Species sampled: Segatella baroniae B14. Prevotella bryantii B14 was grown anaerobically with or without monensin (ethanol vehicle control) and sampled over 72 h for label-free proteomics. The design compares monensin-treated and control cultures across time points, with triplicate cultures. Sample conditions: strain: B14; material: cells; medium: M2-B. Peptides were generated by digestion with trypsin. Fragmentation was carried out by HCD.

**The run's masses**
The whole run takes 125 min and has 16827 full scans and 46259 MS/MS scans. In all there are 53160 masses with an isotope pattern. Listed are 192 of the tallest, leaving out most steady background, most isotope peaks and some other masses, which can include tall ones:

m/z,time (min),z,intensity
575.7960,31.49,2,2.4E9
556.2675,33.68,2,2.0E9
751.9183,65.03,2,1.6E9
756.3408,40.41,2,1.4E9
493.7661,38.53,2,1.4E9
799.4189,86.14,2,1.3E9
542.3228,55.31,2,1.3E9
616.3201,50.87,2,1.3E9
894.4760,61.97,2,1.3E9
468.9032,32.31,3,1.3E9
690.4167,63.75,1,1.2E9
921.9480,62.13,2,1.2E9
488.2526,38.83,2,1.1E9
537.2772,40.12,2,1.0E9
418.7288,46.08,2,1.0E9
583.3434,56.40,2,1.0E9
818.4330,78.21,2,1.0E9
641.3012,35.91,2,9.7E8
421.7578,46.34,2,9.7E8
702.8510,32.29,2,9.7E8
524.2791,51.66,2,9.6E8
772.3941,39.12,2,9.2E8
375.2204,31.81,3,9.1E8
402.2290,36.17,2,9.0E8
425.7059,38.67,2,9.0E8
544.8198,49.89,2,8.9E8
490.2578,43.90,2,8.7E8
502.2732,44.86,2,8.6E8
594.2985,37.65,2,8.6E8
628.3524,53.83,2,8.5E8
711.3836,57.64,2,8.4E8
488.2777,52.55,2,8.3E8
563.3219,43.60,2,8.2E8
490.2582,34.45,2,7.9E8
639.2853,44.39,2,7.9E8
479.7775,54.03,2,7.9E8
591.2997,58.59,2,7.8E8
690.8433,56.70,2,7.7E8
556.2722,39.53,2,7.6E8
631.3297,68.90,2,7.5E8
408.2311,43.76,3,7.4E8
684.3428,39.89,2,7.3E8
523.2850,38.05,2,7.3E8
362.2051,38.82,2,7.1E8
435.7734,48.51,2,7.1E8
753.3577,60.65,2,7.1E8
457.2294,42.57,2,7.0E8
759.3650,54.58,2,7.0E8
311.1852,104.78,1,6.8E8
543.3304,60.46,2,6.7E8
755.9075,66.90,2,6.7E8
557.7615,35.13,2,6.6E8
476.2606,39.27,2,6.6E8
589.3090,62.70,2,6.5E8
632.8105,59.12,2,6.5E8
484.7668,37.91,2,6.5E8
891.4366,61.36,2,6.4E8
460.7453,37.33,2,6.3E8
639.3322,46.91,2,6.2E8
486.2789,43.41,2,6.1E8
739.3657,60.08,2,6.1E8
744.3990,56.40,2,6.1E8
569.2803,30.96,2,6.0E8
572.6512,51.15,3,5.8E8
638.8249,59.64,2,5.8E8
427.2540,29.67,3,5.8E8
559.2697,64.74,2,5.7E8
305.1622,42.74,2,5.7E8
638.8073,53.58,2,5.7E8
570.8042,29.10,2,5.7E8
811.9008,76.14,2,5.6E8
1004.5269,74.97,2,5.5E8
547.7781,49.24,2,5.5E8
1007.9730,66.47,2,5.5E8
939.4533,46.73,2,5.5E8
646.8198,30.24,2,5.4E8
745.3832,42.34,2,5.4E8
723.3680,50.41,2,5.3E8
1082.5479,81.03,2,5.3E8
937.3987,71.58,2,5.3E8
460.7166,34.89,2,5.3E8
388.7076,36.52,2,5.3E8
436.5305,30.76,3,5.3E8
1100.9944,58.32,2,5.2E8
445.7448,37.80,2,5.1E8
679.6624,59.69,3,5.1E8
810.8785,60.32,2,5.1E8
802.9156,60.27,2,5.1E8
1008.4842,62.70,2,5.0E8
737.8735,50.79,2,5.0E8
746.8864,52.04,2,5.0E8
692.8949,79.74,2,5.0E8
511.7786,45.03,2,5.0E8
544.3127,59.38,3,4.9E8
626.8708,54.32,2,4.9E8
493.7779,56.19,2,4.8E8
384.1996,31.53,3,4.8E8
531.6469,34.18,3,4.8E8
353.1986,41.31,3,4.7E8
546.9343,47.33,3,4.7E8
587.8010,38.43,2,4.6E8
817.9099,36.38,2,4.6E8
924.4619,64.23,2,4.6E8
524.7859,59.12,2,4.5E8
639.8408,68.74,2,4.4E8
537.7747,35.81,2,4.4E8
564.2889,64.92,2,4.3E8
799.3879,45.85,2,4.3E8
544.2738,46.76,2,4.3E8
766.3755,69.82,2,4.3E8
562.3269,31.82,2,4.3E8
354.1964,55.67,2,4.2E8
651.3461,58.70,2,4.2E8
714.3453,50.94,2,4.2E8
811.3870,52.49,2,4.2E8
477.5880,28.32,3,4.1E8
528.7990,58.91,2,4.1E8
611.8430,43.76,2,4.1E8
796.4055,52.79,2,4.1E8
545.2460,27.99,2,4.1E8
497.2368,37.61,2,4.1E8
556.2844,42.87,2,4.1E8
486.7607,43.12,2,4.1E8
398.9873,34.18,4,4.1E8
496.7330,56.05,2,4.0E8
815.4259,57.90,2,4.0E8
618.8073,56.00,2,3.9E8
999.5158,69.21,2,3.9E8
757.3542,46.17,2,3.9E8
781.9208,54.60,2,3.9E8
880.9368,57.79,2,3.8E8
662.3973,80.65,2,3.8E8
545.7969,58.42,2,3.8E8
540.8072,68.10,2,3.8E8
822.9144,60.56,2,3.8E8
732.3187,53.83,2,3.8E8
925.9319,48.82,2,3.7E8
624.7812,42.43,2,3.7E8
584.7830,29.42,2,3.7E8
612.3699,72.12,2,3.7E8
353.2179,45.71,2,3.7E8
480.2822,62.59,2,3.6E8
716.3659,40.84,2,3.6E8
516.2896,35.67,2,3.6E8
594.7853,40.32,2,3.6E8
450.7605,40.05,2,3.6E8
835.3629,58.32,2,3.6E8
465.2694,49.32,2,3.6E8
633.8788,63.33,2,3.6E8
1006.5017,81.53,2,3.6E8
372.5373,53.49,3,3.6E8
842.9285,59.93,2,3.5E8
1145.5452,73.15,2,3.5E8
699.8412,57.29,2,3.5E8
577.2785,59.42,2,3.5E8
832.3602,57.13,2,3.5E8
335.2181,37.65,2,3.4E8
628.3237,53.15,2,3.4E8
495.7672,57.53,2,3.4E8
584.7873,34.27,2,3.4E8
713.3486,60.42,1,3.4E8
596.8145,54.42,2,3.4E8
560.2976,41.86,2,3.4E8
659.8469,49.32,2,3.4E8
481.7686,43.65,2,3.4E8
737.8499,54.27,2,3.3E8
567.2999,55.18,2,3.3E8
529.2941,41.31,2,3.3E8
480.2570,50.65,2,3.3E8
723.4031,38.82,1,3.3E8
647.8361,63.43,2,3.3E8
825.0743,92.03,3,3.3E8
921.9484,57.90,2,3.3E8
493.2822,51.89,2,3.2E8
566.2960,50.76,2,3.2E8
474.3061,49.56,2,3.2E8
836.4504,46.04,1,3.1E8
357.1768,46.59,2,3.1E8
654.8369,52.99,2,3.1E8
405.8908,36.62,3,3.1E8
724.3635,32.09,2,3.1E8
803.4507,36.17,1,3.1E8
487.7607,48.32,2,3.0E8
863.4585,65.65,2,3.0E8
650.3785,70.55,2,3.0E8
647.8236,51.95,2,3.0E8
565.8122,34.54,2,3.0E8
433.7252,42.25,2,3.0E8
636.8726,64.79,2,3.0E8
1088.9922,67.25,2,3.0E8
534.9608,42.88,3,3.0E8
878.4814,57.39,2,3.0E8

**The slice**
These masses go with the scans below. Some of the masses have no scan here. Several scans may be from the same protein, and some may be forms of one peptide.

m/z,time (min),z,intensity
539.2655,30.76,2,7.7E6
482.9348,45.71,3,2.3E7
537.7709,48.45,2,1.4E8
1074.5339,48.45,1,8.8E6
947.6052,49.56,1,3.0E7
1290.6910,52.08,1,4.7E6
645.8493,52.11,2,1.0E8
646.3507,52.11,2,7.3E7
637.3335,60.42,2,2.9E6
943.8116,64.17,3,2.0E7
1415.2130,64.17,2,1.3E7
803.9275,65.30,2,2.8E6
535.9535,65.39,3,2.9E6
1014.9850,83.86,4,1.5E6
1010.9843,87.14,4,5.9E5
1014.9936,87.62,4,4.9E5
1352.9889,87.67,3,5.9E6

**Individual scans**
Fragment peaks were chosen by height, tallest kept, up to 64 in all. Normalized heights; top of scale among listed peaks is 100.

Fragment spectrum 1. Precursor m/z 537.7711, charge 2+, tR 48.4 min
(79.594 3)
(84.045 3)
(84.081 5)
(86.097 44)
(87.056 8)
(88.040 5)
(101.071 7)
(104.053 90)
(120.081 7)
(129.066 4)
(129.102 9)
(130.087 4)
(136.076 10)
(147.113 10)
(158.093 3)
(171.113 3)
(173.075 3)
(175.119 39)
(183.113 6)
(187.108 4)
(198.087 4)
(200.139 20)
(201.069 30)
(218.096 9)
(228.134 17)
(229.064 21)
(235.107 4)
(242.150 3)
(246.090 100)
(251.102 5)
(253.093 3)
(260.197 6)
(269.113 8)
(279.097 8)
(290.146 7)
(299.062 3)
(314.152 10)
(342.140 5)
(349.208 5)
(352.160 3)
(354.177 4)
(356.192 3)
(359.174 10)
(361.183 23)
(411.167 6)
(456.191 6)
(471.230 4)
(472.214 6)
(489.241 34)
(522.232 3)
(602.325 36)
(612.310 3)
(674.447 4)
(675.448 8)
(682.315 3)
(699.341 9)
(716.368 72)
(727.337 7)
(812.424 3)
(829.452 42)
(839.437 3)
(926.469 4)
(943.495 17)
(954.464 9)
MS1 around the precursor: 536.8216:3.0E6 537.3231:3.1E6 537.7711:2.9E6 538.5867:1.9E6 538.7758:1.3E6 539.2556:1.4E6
Fragment matches: {"immonium Q-NH3": 84.05, "immonium L/I": 86.10, "immonium N": 87.06, "immonium D": 88.04, "immonium Q": 101.07, "immonium M": 104.05, "y1-NH3": 158.09, "y1": 175.12, "int. NI-CO": 200.14, "a2": 218.10, "int. NI": 228.13, "b2-NH3": 229.06, "int. LQ": 242.15, "b2": 246.09, "y2": 290.15, "int. NLQ": 356.19, "b3": 359.17, "y3": 361.18, "b4-NH3": 456.19, "y4-H2O": 471.23, "y4-NH3": 472.21, "y4": 489.24, "y5": 602.33, "y6-NH3": 699.34, "y6": 716.37, "y7-NH3": 812.42, "y7": 829.45, "y8-NH3": 926.47, "y8": 943.50}
Best hit: MNINLQADR
Probability correct: 99%
Protein: Putative RagA protein (PBR_0001, D8DXH1, Segatella baroniae)

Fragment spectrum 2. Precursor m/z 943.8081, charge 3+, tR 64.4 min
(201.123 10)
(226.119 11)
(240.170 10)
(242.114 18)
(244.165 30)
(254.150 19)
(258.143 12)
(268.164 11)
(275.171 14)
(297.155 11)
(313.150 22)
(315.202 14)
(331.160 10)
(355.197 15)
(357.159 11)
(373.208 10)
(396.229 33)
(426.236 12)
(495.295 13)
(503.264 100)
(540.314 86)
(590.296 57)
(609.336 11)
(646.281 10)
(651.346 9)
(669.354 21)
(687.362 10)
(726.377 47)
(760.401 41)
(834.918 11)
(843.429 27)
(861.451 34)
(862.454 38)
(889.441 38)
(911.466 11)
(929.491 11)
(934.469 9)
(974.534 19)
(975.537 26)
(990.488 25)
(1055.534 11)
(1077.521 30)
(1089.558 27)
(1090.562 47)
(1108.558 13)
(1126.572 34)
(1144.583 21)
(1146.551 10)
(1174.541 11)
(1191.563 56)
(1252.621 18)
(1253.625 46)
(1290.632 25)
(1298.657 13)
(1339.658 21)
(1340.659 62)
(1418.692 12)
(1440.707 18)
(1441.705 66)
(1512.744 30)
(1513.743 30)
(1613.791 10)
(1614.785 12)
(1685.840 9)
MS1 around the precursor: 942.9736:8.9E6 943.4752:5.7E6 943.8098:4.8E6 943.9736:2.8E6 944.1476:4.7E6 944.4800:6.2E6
Fragment matches: {"int. APG": 226.12, "y2": 244.17, "b3-H2O": 254.15, "int. VTG": 258.14, "int. PGI": 268.16, "int. PGAA": 297.16, "int. GSAP": 313.15, "y3": 315.20, "y5-NH3": 426.24, "int. PGIQV": 495.30, "y6": 540.31, "int. PGIQVN": 609.34, "y7-H2O": 651.35, "y7": 669.35, "b8": 687.36, "y8": 726.38, "y17-NH3^2": 834.92, "y17^2": 843.43, "y9": 889.44, "b10": 929.49, "y10": 990.49, "b12-H2O": 1055.53, "y11": 1077.52, "b13-H2O": 1126.57, "b13": 1144.58, "y12-NH3": 1174.54, "y12": 1191.56, "y13": 1290.63, "b15": 1298.66, "y14": 1418.69, "y17": 1685.84}
Best hit: IGTSVTGALEGSAPGIQVNSTYGEPGAAPK
Probability correct: 99%
Protein: Putative RagA protein (PBR_0001, D8DXH1, Segatella baroniae)
Probably mixed in: LSATATSYDLTGLSPMQK (2+, m/z 942.47): b2 201.12, y2 275.17, b4 373.21, y4 503.26, y5 590.30, y7 760.40, y8 861.45, y9 974.53, y10 1089.56, y11 1252.62, y12 1339.66, y13 1440.71

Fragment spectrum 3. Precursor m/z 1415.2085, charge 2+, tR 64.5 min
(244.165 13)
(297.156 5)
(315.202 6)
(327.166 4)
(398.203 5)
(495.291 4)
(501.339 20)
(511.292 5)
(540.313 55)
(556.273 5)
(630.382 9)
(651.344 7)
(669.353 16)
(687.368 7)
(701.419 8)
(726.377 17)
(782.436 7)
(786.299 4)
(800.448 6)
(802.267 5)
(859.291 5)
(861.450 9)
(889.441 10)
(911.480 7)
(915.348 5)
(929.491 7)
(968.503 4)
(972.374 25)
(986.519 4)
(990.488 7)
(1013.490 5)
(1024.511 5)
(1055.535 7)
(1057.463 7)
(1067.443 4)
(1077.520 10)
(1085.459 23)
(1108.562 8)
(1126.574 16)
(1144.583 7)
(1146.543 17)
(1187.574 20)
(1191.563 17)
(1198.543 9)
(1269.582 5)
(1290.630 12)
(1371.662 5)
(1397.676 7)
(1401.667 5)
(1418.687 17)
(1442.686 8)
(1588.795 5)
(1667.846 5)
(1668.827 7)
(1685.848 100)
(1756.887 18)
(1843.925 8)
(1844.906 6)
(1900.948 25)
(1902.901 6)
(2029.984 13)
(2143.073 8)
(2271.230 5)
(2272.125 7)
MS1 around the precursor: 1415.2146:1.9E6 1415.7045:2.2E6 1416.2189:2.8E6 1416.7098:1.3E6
The same neutral mass as scan 2, at another charge and at about the same time. Recurring here: that scan's y8, y9, y10, y11, y12, y13, y14 and y17.
Fragment matches: {"y2": 244.17, "int. PGAA": 297.16, "y3": 315.20, "int. PGIQV": 495.29, "y6": 540.31, "y7-H2O": 651.34, "y7": 669.35, "b8": 687.37, "y8": 726.38, "b9-H2O": 782.44, "b9": 800.45, "y9": 889.44, "b10-H2O": 911.48, "b10": 929.49, "b11-H2O": 968.50, "b11": 986.52, "y10": 990.49, "b12-H2O": 1055.54, "y11": 1077.52, "b13-H2O": 1126.57, "b13": 1144.58, "y12": 1191.56, "y13": 1290.63, "y14-NH3": 1401.67, "y14": 1418.69, "y16": 1588.80, "y17-H2O": 1667.85, "y17-NH3": 1668.83, "y17": 1685.85, "y18": 1756.89, "y19": 1843.93, "y20": 1900.95, "y21": 2029.98, "y22": 2143.07, "b24-H2O": 2272.13}
Best hit: IGTSVTGALEGSAPGIQVNSTYGEPGAAPK
Probability correct: 99%
Protein: Putative RagA protein (PBR_0001, D8DXH1, Segatella baroniae)

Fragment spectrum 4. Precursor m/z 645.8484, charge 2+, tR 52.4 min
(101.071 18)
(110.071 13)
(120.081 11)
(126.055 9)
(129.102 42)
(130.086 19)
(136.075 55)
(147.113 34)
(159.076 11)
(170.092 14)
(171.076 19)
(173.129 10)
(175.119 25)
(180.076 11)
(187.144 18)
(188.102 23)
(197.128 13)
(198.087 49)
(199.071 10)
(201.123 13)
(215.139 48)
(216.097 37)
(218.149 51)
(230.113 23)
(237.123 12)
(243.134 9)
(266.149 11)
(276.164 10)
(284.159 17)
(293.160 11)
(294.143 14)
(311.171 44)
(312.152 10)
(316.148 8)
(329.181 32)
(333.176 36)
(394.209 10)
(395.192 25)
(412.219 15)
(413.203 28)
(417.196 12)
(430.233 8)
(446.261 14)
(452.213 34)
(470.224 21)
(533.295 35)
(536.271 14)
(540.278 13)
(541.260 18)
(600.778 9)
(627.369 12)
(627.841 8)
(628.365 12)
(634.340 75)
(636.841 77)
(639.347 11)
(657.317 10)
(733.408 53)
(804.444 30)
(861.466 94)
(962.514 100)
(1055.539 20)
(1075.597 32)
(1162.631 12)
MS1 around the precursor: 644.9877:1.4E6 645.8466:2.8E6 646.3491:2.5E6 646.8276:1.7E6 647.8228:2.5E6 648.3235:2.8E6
Fragment matches: {"a1": 101.07, "y1-H2O": 129.10, "y1-NH3": 130.09, "y1": 147.11, "int. TG": 159.08, "int. IT-CO": 187.14, "a2": 188.10, "int. IT-H2O": 197.13, "b2-H2O": 198.09, "b2-NH3": 199.07, "y2-NH3": 201.12, "int. IT": 215.14, "b2": 216.10, "y2": 218.15, "int. TGA": 230.11, "b3-H2O": 311.17, "b3-NH3": 312.15, "y3-NH3": 316.15, "b3": 329.18, "y3": 333.18, "y8-NH3^2": 394.21, "b4-H2O": 412.22, "b4-NH3": 413.20, "int. TSID": 417.20, "b4": 430.23, "y4": 446.26, "b5-NH3": 470.22, "y5": 533.30, "b6-H2O": 540.28, "b6-NH3": 541.26, "y6": 634.34, "p-H2O^2": 636.84, "b7-H2O": 639.35, "y7": 733.41, "y8": 804.44, "y9": 861.47, "y10": 962.51, "b11-H2O": 1055.54, "y11": 1075.60, "y12": 1162.63}
Best hit: QSITGAVTSIDAK
Probability correct: 99%
Protein: Putative RagA protein (PBR_0001, D8DXH1, Segatella baroniae)

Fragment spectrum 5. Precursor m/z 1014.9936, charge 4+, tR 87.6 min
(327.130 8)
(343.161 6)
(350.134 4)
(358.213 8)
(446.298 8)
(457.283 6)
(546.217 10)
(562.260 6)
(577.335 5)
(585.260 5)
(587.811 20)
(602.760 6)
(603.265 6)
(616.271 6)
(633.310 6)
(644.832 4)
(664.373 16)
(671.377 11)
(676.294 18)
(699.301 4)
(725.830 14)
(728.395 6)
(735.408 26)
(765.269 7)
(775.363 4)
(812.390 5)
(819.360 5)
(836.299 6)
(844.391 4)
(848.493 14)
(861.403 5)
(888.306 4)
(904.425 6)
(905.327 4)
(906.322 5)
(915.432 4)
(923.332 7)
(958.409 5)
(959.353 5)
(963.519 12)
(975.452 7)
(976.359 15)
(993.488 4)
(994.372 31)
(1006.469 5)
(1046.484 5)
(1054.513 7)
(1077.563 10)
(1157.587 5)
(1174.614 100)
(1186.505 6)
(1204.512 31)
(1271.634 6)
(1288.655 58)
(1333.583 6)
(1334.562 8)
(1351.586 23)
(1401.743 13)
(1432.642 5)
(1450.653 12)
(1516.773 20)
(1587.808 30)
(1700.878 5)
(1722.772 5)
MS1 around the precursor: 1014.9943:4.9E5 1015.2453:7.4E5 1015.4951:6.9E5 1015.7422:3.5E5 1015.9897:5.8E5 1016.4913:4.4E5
Fragment matches: {"int. PND": 327.13, "int. DIN": 343.16, "b3": 350.13, "y4": 446.30, "y5": 577.34, "y11^2": 587.81, "y12^2": 644.83, "y6": 664.37, "y7": 735.41, "b7": 765.27, "b8": 836.30, "y8": 848.49, "b9-H2O": 905.33, "b9-NH3": 906.32, "b9": 923.33, "y9": 963.52, "b10-H2O": 976.36, "b10": 994.37, "y10": 1077.56, "y11-NH3": 1157.59, "y11": 1174.61, "y12-NH3": 1271.63, "y12": 1288.66, "y13": 1401.74, "y14": 1516.77, "y15": 1587.81, "y16": 1700.88}
Best hit: YDAEGNDASAP(+15.99)LFVVDGVAYNGNIADINPNDIASMSVLK with an M+1 precursor
Probability correct: 90%
Protein: Putative RagA protein (PBR_0001, D8DXH1, Segatella baroniae)

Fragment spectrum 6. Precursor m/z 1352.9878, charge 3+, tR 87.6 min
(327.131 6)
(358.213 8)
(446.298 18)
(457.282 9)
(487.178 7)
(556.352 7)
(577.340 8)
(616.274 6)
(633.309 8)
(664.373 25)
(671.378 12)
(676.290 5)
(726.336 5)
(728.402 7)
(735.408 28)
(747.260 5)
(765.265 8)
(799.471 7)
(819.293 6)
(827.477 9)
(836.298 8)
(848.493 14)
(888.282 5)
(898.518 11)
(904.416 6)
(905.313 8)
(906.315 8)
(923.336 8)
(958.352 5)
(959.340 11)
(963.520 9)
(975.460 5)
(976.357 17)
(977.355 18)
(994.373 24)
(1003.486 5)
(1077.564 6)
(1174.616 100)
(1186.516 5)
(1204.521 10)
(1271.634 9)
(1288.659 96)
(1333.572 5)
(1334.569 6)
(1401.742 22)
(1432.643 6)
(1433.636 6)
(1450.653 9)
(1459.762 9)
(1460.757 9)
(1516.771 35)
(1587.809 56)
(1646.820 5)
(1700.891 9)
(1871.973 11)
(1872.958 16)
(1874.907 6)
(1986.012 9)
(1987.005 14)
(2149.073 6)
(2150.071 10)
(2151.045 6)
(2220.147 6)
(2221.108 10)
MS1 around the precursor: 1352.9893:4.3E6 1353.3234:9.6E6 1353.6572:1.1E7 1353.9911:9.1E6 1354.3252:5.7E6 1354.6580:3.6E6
Fragment matches: {"int. PND": 327.13, "y4": 446.30, "y5": 577.34, "y6": 664.37, "y7": 735.41, "b7-H2O": 747.26, "b7": 765.27, "y8": 848.49, "b9-NH3": 906.32, "b9": 923.34, "y9": 963.52, "b10-H2O": 976.36, "b10-NH3": 977.36, "b10": 994.37, "y10": 1077.56, "y11": 1174.62, "y12-NH3": 1271.63, "y12": 1288.66, "y13": 1401.74, "y14": 1516.77, "y15": 1587.81, "y16": 1700.89, "y19": 1986.01, "y19 iso1": 1987.01, "y20": 2149.07, "y20 iso1": 2150.07}
Best hit: YDAEGNDASAP(+15.99)LFVVDGVAYNGNIADINPNDIASMSVLK with an M+1 precursor
Probability correct: 90%
Protein: Putative RagA protein (PBR_0001, D8DXH1, Segatella baroniae)

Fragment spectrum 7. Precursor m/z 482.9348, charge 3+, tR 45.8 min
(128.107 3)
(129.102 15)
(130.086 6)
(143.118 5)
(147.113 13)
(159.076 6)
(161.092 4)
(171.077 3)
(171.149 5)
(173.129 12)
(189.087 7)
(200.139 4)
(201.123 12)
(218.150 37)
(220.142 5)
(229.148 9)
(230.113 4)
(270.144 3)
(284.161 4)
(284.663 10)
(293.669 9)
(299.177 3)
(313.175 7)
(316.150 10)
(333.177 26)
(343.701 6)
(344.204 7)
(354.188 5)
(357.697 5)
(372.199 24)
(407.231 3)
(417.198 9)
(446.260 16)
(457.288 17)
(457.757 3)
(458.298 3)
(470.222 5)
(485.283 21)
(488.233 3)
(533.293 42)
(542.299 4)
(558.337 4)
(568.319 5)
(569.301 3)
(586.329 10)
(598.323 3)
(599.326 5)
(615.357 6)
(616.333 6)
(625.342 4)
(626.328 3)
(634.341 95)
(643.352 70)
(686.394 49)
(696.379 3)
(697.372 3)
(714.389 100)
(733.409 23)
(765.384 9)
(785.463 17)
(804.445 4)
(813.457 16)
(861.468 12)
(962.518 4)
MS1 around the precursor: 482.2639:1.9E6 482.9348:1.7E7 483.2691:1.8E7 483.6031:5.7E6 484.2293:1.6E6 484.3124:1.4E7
Compared with scan 4, this peptide measures about 156.10 Da heavier. Recurring here: scan 4's y3, y4, y5, y6, y7, y8, y9 and y10. Moved by the same mass: scan 4's b2 to 372.20 (b3 here), b3 to 485.28 (b4 here), b4 to 586.33 (b5 here).
Fragment matches: {"y1-H2O": 129.10, "y1-NH3": 130.09, "y1": 147.11, "int. TG": 159.08, "int. TS-CO": 161.09, "int. TS-H2O": 171.08, "int. TS": 189.09, "y2-H2O": 200.14, "y2-NH3": 201.12, "y2": 218.15, "int. TGA": 230.11, "b5-H2O^2": 284.66, "b5^2": 293.67, "b6-H2O^2": 313.18, "y3-NH3": 316.15, "y3": 333.18, "a3": 344.20, "b3-H2O": 354.19, "b7^2": 357.70, "b3": 372.20, "b8^2": 407.23, "int. TSID": 417.20, "y4": 446.26, "a4": 457.29, "b9^2": 457.76, "b4": 485.28, "y5": 533.29, "a5": 558.34, "b5-H2O": 568.32, "b5-NH3": 569.30, "b5": 586.33, "a6": 615.36, "y6-H2O": 616.33, "b6-H2O": 625.34, "b6-NH3": 626.33, "y6": 634.34, "b6": 643.35, "a7": 686.39, "b7-H2O": 696.38, "b7": 714.39, "y7": 733.41, "a8": 785.46, "y8": 804.45, "b8": 813.46, "y9": 861.47, "y10": 962.52}
Best hit: RQSITGAVTSIDAK
Probability correct: 99%
Protein: Putative RagA protein (PBR_0001, D8DXH1, Segatella baroniae)

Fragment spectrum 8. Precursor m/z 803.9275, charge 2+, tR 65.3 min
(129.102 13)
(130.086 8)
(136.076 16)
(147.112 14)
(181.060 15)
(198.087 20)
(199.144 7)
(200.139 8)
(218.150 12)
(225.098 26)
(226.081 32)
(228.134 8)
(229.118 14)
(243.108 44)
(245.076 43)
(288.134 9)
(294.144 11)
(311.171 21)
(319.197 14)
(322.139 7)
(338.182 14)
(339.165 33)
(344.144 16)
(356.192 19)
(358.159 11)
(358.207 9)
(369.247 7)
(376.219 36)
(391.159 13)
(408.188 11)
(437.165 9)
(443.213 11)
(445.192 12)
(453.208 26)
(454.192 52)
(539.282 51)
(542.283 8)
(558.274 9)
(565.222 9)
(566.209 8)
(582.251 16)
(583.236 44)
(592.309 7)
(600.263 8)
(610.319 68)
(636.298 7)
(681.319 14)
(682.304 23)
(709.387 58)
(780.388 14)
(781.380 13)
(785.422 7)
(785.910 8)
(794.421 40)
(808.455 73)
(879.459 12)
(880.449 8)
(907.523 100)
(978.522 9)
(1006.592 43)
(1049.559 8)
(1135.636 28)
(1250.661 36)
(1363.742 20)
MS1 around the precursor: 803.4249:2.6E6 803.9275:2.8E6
Fragment matches: {"y1-H2O": 129.10, "y1-NH3": 130.09, "immonium Y": 136.08, "y1": 147.11, "int. VV": 199.14, "y2-H2O": 200.14, "y2": 218.15, "b2-H2O": 225.10, "b2-NH3": 226.08, "int. NL": 228.13, "int. LD": 229.12, "b2": 243.11, "int. DE": 245.08, "y3": 319.20, "int. YGT": 322.14, "b3-H2O": 338.18, "b3-NH3": 339.17, "int. DEV": 344.14, "b3": 356.19, "int. LDE": 358.16, "y4-H2O": 358.21, "int. VVVA": 369.25, "y4": 376.22, "int. DEVV": 443.21, "b4-H2O": 453.21, "b4-NH3": 454.19, "y5": 539.28, "b5-H2O": 582.25, "b5-NH3": 583.24, "y6-H2O": 592.31, "b5": 600.26, "y6": 610.32, "b6-H2O": 681.32, "b6-NH3": 682.30, "y7": 709.39, "b7-H2O": 780.39, "p-H2O^2": 794.42, "y8": 808.46, "b8-H2O": 879.46, "y9": 907.52, "b9-H2O": 978.52, "y10": 1006.59, "b10-H2O": 1049.56, "y11": 1135.64, "y12": 1250.66, "y13": 1363.74}
Best hit: QNLDEVVVVAYGTAK with an M+1 precursor
Probability correct: 99%
Protein: Putative RagA protein (PBR_0001, D8DXH1, Segatella baroniae)

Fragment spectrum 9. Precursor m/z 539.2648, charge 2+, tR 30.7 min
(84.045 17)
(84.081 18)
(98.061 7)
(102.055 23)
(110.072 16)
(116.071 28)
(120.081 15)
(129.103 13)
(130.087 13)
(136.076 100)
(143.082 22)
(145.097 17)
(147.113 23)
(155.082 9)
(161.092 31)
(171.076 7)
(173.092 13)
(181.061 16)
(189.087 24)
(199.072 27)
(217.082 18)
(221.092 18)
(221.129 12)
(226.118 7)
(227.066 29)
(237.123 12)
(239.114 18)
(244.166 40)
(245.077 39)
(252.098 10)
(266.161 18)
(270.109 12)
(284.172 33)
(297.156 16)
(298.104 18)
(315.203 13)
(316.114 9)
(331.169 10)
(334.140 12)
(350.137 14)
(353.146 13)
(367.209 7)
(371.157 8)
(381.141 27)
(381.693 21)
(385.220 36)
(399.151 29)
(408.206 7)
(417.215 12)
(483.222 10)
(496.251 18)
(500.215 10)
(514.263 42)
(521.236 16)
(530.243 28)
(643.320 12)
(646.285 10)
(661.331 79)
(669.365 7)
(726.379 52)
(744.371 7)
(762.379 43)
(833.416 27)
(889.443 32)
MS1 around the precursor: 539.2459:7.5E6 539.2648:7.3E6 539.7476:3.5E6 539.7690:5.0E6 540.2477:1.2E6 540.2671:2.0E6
Relative to scan 3, the neutral mass is about 1751.89 Da lighter. Recurring here: scan 3's y2, y3, y8 and y9.
Fragment matches: {"immonium E-H2O": 84.05, "immonium K-NH3": 84.08, "immonium E": 102.06, "y1-H2O": 129.10, "y1-NH3": 130.09, "immonium Y": 136.08, "y1": 147.11, "a2": 161.09, "b2-H2O": 171.08, "b2": 189.09, "int. PGA": 226.12, "y2": 244.17, "int. PGAA": 297.16, "y3": 315.20, "b3-H2O": 334.14, "int. YGE": 350.14, "y8": 726.38, "y9": 889.44}
Best hit: STYGEPGAAPK
Probability correct: 99%
Protein: Putative RagA protein (PBR_0001, D8DXH1, Segatella baroniae)

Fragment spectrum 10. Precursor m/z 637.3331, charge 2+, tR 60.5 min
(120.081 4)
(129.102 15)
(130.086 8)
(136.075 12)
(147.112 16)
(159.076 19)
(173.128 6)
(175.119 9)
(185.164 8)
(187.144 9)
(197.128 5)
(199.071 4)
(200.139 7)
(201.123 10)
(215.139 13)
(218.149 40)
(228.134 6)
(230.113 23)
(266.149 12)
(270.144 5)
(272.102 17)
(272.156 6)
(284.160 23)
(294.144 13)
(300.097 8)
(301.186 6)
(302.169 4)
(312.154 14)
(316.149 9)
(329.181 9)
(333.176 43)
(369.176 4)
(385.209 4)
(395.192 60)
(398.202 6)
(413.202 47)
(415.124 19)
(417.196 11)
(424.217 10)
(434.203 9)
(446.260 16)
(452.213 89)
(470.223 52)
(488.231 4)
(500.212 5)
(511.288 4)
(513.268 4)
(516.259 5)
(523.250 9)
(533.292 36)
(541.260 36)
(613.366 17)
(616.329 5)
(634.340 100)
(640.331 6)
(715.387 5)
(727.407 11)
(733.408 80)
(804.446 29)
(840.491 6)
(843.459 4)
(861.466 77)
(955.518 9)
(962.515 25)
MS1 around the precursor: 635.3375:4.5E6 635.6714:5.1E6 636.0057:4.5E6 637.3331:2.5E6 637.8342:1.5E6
Relative to scan 4, this peptide measures about 17.03 Da lighter. Recurring here: scan 4's y3, y4, y5, y6, y7, y8, y9 and y10. Shifted by that mass: that scan's b2 to 199.07, b3 to 312.15, b4 to 413.20.
Fragment matches: {"y1-H2O": 129.10, "y1-NH3": 130.09, "y1": 147.11, "int. TG": 159.08, "int. IT-CO": 187.14, "int. IT-H2O": 197.13, "b2": 199.07, "y2-H2O": 200.14, "y2-NH3": 201.12, "int. IT": 215.14, "y2": 218.15, "int. GAV": 228.13, "int. TGA": 230.11, "a3": 284.16, "b3-H2O": 294.14, "int. SIT": 302.17, "b3": 312.15, "y3-NH3": 316.15, "int. TGAV": 329.18, "y3": 333.18, "a4": 385.21, "b4-H2O": 395.19, "b4": 413.20, "int. TSID": 417.20, "y4": 446.26, "b5-H2O": 452.21, "b5": 470.22, "a6": 513.27, "b6-H2O": 523.25, "y5": 533.29, "b6": 541.26, "y6-H2O": 616.33, "y6": 634.34, "b7": 640.33, "y7": 733.41, "y8": 804.45, "y9-H2O": 843.46, "y9": 861.47, "y10": 962.52}
Best hit: (-17.03)-QSITGAVTSIDAK
Probability correct: 99%
Protein: Putative RagA protein (PBR_0001, D8DXH1, Segatella baroniae)

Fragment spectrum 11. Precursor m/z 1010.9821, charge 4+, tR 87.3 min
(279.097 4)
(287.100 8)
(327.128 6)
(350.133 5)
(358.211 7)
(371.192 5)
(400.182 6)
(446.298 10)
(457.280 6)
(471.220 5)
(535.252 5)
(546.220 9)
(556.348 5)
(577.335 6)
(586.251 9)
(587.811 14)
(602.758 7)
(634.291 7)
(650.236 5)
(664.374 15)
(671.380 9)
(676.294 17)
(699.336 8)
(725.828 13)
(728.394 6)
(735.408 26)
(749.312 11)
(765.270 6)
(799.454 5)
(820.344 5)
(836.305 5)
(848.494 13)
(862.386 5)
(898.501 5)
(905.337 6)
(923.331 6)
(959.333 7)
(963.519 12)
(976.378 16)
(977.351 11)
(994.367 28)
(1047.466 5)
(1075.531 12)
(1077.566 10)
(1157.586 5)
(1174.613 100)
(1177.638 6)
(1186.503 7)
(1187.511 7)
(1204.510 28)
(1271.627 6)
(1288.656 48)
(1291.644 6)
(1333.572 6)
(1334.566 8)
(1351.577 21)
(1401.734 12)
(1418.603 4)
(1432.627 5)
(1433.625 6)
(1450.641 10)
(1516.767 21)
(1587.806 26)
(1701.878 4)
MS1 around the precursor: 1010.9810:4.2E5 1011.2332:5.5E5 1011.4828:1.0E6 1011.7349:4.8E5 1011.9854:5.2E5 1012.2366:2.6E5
Fragment matches: {"b2": 279.10, "int. GND": 287.10, "int. PND": 327.13, "b3": 350.13, "int. PLF": 358.21, "int. VVDG": 371.19, "int. N(+0.98)GNI": 400.18, "y4": 446.30, "int. PLFV": 457.28, "int. PLFVV": 556.35, "y5": 577.34, "y11^2": 587.81, "b6": 650.24, "y6": 664.37, "int. PLFVVD": 671.38, "y7": 735.41, "b7": 765.27, "b8": 836.31, "y8": 848.49, "b9-H2O": 905.34, "b9": 923.33, "y9": 963.52, "b10-H2O": 976.38, "b10-NH3": 977.35, "b10": 994.37, "y20^2": 1075.53, "y10": 1077.57, "y11-NH3": 1157.59, "y11": 1174.61, "b12-H2O": 1186.50, "b12-H2O iso1": 1187.51, "b12": 1204.51, "y12-NH3": 1271.63, "y12": 1288.66, "b13-H2O": 1333.57, "b13-NH3": 1334.57, "b13": 1351.58, "y13": 1401.73, "b14-H2O": 1432.63, "b14-NH3": 1433.63, "b14": 1450.64, "y14": 1516.77, "y15": 1587.81}
Best hit: YDAEGNDASAPLFVVDGVAYN(+0.98)GNIADINPNDIASMSVLK
Probability correct: 75%
Lower-ranked matches: YDAEGNDASAPLFVVDGVAYNGN(+0.98)IADINPNDIASMSVLK - 10%
Protein: Putative RagA protein (PBR_0001, D8DXH1, Segatella baroniae)

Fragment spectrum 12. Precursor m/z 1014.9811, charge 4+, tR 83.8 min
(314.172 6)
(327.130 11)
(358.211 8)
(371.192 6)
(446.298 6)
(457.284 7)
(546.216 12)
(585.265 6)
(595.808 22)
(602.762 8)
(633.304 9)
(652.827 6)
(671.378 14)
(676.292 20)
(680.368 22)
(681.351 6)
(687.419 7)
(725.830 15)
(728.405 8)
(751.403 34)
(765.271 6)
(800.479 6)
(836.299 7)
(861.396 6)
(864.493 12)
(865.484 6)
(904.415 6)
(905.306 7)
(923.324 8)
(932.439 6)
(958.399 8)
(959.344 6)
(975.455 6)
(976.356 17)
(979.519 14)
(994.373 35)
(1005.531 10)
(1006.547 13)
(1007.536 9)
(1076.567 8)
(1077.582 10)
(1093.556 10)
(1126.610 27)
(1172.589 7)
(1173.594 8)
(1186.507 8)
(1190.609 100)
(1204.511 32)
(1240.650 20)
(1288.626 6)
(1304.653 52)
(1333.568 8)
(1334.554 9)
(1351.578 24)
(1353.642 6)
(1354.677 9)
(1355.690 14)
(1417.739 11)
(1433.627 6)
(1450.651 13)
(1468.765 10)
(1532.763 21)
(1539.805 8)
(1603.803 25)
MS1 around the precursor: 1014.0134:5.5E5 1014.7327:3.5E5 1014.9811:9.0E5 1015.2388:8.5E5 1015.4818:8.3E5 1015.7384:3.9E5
Fragment matches: {"int. VVD": 314.17, "int. PND": 327.13, "int. PLF": 358.21, "int. VVDG": 371.19, "y4": 446.30, "int. PLFV": 457.28, "y11^2": 595.81, "y12^2": 652.83, "int. PLFVVD": 671.38, "y6": 680.37, "y7": 751.40, "b7": 765.27, "b8": 836.30, "y8": 864.49, "b10-H2O": 976.36, "y9": 979.52, "b10": 994.37, "y10": 1093.56, "y11-CH4SO": 1126.61, "y11-H2O": 1172.59, "y11-NH3": 1173.59, "b12-H2O": 1186.51, "y11": 1190.61, "b12": 1204.51, "y12-CH4SO": 1240.65, "y12": 1304.65, "b13-H2O": 1333.57, "b13-NH3": 1334.55, "b13": 1351.58, "y13": 1417.74, "b14-NH3": 1433.63, "b14": 1450.65, "y14-CH4SO": 1468.77, "y14": 1532.76, "y15-CH4SO": 1539.81, "y15": 1603.80}
Best hit: YDAEGNDASAPLFVVDGVAYN(+0.98)GNIADINPNDIASM(+15.99)SVLK
Probability correct: 65%
Lower-ranked matches: YDAEGNDASAPLFVVDGVAYNGNIADINPNDIASM(+15.99)SVLK with an M+1 precursor - 10%; YDAEGNDASAPLFVVDGVAYNGN(+0.98)IADINPNDIASM(+15.99)SVLK - 10%
The 1 Da shift has two readings: isotope or deamidation.
Protein: Putative RagA protein (PBR_0001, D8DXH1, Segatella baroniae)

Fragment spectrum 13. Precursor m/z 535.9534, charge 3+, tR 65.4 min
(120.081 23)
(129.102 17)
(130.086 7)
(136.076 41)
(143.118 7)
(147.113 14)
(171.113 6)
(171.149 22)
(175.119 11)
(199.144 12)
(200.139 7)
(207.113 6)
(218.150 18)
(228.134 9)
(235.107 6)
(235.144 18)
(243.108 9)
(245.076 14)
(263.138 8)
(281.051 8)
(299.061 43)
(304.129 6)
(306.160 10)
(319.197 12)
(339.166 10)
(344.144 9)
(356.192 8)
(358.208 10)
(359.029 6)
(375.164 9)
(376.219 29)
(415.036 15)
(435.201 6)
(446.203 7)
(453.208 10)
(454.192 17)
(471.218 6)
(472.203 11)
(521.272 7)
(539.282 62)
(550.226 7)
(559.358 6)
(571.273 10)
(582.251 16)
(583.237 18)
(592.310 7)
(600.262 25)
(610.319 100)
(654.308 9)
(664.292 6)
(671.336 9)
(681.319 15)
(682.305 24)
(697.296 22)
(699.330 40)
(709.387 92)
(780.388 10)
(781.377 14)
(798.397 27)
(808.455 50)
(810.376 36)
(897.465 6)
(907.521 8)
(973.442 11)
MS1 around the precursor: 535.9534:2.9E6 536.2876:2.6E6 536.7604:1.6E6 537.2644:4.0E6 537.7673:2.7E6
Fragment matches: {"y1-H2O": 129.10, "y1-NH3": 130.09, "immonium Y": 136.08, "int. VA-CO": 143.12, "y1": 147.11, "int. VA": 171.11, "int. VV-CO": 171.15, "int. VV": 199.14, "y2-H2O": 200.14, "int. AY-CO": 207.11, "y2": 218.15, "int. NL": 228.13, "int. AY": 235.11, "b2": 243.11, "int. DE": 245.08, "y3": 319.20, "b3-NH3": 339.17, "int. DEV": 344.14, "b3": 356.19, "y4-H2O": 358.21, "y4": 376.22, "b4-H2O": 453.21, "b4-NH3": 454.19, "b4": 471.22, "int. NLDE": 472.20, "y5-H2O": 521.27, "y5": 539.28, "b5-H2O": 582.25, "b5-NH3": 583.24, "y6-H2O": 592.31, "b5": 600.26, "y6": 610.32, "a6": 671.34, "b6-H2O": 681.32, "b6-NH3": 682.31, "b6": 699.33, "y7": 709.39, "b7-H2O": 780.39, "b7-NH3": 781.38, "b7": 798.40, "y8": 808.46, "b8": 897.47, "y9": 907.52}
Best hit: QNLDEVVVVAYGTAK
Probability correct: 99%
Protein: Putative RagA protein (PBR_0001, D8DXH1, Segatella baroniae)

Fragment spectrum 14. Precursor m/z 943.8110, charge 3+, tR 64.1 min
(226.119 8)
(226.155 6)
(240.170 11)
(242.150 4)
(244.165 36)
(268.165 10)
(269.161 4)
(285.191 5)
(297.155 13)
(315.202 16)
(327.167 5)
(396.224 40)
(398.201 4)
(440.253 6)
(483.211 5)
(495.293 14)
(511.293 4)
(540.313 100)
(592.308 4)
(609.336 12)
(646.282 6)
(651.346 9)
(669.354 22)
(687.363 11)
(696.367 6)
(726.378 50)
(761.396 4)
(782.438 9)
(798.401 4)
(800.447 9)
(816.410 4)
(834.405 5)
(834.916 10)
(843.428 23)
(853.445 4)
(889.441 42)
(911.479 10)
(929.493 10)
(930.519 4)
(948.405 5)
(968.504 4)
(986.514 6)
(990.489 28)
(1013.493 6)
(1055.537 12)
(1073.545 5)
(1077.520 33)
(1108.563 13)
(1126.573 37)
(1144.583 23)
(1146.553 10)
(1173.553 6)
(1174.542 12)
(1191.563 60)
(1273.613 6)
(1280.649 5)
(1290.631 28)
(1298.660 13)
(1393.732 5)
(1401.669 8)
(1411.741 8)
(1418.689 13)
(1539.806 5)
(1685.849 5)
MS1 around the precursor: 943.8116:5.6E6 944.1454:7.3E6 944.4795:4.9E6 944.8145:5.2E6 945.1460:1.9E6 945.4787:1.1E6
Same precursor as scan 2 and at about the same time. Shared peaks include scan 2's y9, y10, y11, y12, y13, y14, y17 and y17^2.
Fragment matches: {"int. APG": 226.12, "y2-H2O": 226.16, "int. IQ": 242.15, "y2": 244.17, "int. PGI": 268.17, "int. PGAA": 297.16, "y3": 315.20, "int. PGIQ": 396.22, "b5-H2O": 440.25, "int. PGIQV": 495.29, "y6": 540.31, "int. PGIQVN": 609.34, "y7-H2O": 651.35, "y7": 669.35, "b8": 687.36, "y8": 726.38, "b9-H2O": 782.44, "b9": 800.45, "y17-NH3^2": 834.92, "y17^2": 843.43, "y9": 889.44, "b10-H2O": 911.48, "b10": 929.49, "b11-H2O": 968.50, "b11": 986.51, "y10": 990.49, "b12-H2O": 1055.54, "b12": 1073.55, "y11": 1077.52, "b13-H2O": 1126.57, "b13": 1144.58, "y12-H2O": 1173.55, "y12-NH3": 1174.54, "y12": 1191.56, "y13-NH3": 1273.61, "b15-H2O": 1280.65, "y13": 1290.63, "b15": 1298.66, "b16-H2O": 1393.73, "y14-NH3": 1401.67, "b16": 1411.74, "y14": 1418.69, "b17": 1539.81, "y17": 1685.85}
Best hit: IGTSVTGALEGSAPGIQVNSTYGEPGAAPK
Probability correct: 99%
Protein: Putative RagA protein (PBR_0001, D8DXH1, Segatella baroniae)

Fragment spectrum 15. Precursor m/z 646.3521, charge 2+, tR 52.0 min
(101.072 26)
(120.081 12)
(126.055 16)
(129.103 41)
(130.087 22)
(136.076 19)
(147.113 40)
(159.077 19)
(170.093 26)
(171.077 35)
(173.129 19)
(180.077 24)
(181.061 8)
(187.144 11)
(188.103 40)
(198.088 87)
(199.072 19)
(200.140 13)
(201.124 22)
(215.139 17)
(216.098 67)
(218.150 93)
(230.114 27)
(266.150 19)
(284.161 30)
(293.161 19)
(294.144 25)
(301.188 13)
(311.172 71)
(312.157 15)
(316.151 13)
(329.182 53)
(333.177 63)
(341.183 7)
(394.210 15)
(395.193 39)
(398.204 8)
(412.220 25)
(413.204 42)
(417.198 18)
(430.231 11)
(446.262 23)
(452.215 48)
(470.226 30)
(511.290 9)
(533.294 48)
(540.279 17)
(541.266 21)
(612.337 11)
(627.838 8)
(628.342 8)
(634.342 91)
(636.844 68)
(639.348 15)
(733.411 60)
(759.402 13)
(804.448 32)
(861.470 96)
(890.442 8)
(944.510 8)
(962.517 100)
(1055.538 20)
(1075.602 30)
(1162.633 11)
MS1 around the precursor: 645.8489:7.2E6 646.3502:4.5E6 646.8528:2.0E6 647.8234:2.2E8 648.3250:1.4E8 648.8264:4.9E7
Fragment matches: {"a1": 101.07, "y1-H2O": 129.10, "y1-NH3": 130.09, "y1": 147.11, "int. TG": 159.08, "int. IT-CO": 187.14, "a2": 188.10, "b2-H2O": 198.09, "b2-NH3": 199.07, "y2-H2O": 200.14, "y2-NH3": 201.12, "int. IT": 215.14, "b2": 216.10, "y2": 218.15, "int. TGA": 230.11, "a3": 301.19, "b3-H2O": 311.17, "b3-NH3": 312.16, "y3-NH3": 316.15, "b3": 329.18, "y3": 333.18, "y8-NH3^2": 394.21, "b4-H2O": 412.22, "b4-NH3": 413.20, "int. TSID": 417.20, "b4": 430.23, "y4": 446.26, "b5-NH3": 470.23, "y5": 533.29, "b6-H2O": 540.28, "b6-NH3": 541.27, "y6": 634.34, "p-H2O^2": 636.84, "b7-H2O": 639.35, "y7": 733.41, "y8": 804.45, "y9": 861.47, "y10-H2O": 944.51, "y10": 962.52, "b11-H2O": 1055.54, "y11": 1075.60, "y12": 1162.63}
Best hit: QSITGAVTSIDAK with an M+1 precursor
Probability correct: 99%
Protein: Putative RagA protein (PBR_0001, D8DXH1, Segatella baroniae)

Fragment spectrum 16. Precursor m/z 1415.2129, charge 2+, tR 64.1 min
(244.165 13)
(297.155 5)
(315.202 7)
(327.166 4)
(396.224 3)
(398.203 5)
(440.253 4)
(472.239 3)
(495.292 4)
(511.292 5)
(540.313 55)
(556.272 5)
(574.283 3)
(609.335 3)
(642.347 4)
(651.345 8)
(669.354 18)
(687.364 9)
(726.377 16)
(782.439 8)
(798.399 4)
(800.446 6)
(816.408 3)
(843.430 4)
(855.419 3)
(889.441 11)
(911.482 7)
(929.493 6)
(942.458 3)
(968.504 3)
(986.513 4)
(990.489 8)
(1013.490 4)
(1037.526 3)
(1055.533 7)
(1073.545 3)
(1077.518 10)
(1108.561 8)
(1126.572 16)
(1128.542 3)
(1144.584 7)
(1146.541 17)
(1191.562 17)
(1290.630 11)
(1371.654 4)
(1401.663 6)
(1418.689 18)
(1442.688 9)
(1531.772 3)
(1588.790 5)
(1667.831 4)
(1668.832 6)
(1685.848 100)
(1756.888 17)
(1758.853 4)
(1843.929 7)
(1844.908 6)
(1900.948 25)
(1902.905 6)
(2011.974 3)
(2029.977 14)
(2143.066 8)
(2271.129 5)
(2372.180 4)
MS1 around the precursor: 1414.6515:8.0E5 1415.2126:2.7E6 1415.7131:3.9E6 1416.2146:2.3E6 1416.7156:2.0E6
Same neutral mass as scan 14, in a different charge state and at about the same time. Shared peaks include scan 14's y9, y10, y11, y12, y13, y14, y17 and y17^2.
Fragment matches: {"y2": 244.17, "int. PGAA": 297.16, "y3": 315.20, "int. PGIQ": 396.22, "b5-H2O": 440.25, "int. PGIQV": 495.29, "y6": 540.31, "int. PGIQVN": 609.34, "y7-H2O": 651.35, "y7": 669.35, "b8": 687.36, "y8": 726.38, "b9-H2O": 782.44, "b9": 800.45, "y17^2": 843.43, "y9": 889.44, "b10-H2O": 911.48, "b10": 929.49, "y20-NH3^2": 942.46, "b11-H2O": 968.50, "b11": 986.51, "y10": 990.49, "b12-H2O": 1055.53, "b12": 1073.55, "y11": 1077.52, "b13-H2O": 1126.57, "b13": 1144.58, "y12": 1191.56, "y13": 1290.63, "y14-NH3": 1401.66, "y14": 1418.69, "y15": 1531.77, "y16": 1588.79, "y17-H2O": 1667.83, "y17-NH3": 1668.83, "y17": 1685.85, "y18": 1756.89, "y19": 1843.93, "y20": 1900.95, "y21-H2O": 2011.97, "y21": 2029.98, "y22": 2143.07, "y24": 2271.13, "y25": 2372.18}
Best hit: IGTSVTGALEGSAPGIQVNSTYGEPGAAPK
Probability correct: 99%
Protein: Putative RagA protein (PBR_0001, D8DXH1, Segatella baroniae)

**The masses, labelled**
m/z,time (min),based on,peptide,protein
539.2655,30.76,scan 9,STYGEPGAAPK,Putative RagA protein (D8DXH1)
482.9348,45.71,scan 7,RQSITGAVTSIDAK,Putative RagA protein (D8DXH1)
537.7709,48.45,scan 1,MNINLQADR,Putative RagA protein (D8DXH1)
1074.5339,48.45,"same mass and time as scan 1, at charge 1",MNINLQADR,Putative RagA protein (D8DXH1)
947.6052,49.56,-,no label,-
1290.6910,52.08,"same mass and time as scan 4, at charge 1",QSITGAVTSIDAK,Putative RagA protein (D8DXH1)
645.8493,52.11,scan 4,QSITGAVTSIDAK,Putative RagA protein (D8DXH1)
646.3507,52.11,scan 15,QSITGAVTSIDAK with an M+1 precursor,Putative RagA protein (D8DXH1)
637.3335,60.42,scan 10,(-17.03)-QSITGAVTSIDAK,Putative RagA protein (D8DXH1)
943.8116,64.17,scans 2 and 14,IGTSVTGALEGSAPGIQVNSTYGEPGAAPK,Putative RagA protein (D8DXH1)
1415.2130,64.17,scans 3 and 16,IGTSVTGALEGSAPGIQVNSTYGEPGAAPK,Putative RagA protein (D8DXH1)
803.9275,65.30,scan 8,QNLDEVVVVAYGTAK with an M+1 precursor,Putative RagA protein (D8DXH1)
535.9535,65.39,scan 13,QNLDEVVVVAYGTAK,Putative RagA protein (D8DXH1)
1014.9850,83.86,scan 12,YDAEGNDASAPLFVVDGVAYN(+0.98)GNIADINPNDIASM(+15.99)SVLK (uncertain),Putative RagA protein (D8DXH1)
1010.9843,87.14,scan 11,YDAEGNDASAPLFVVDGVAYN(+0.98)GNIADINPNDIASMSVLK (uncertain),Putative RagA protein (D8DXH1)
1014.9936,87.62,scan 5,YDAEGNDASAP(+15.99)LFVVDGVAYNGNIADINPNDIASMSVLK with an M+1 precursor,Putative RagA protein (D8DXH1)
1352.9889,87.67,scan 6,YDAEGNDASAP(+15.99)LFVVDGVAYNGNIADINPNDIASMSVLK with an M+1 precursor,Putative RagA protein (D8DXH1)

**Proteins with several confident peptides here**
- Scans 1, 2, 3, 4, 5, 6, 7, 8, 9, 10, 11, 12, 13, 14, 15 and 16: 7 peptides of Putative RagA protein (PBR_0001, D8DXH1, Segatella baroniae). These scans cover residues 83-120, 126-155 and 167-205 of its 943 residues.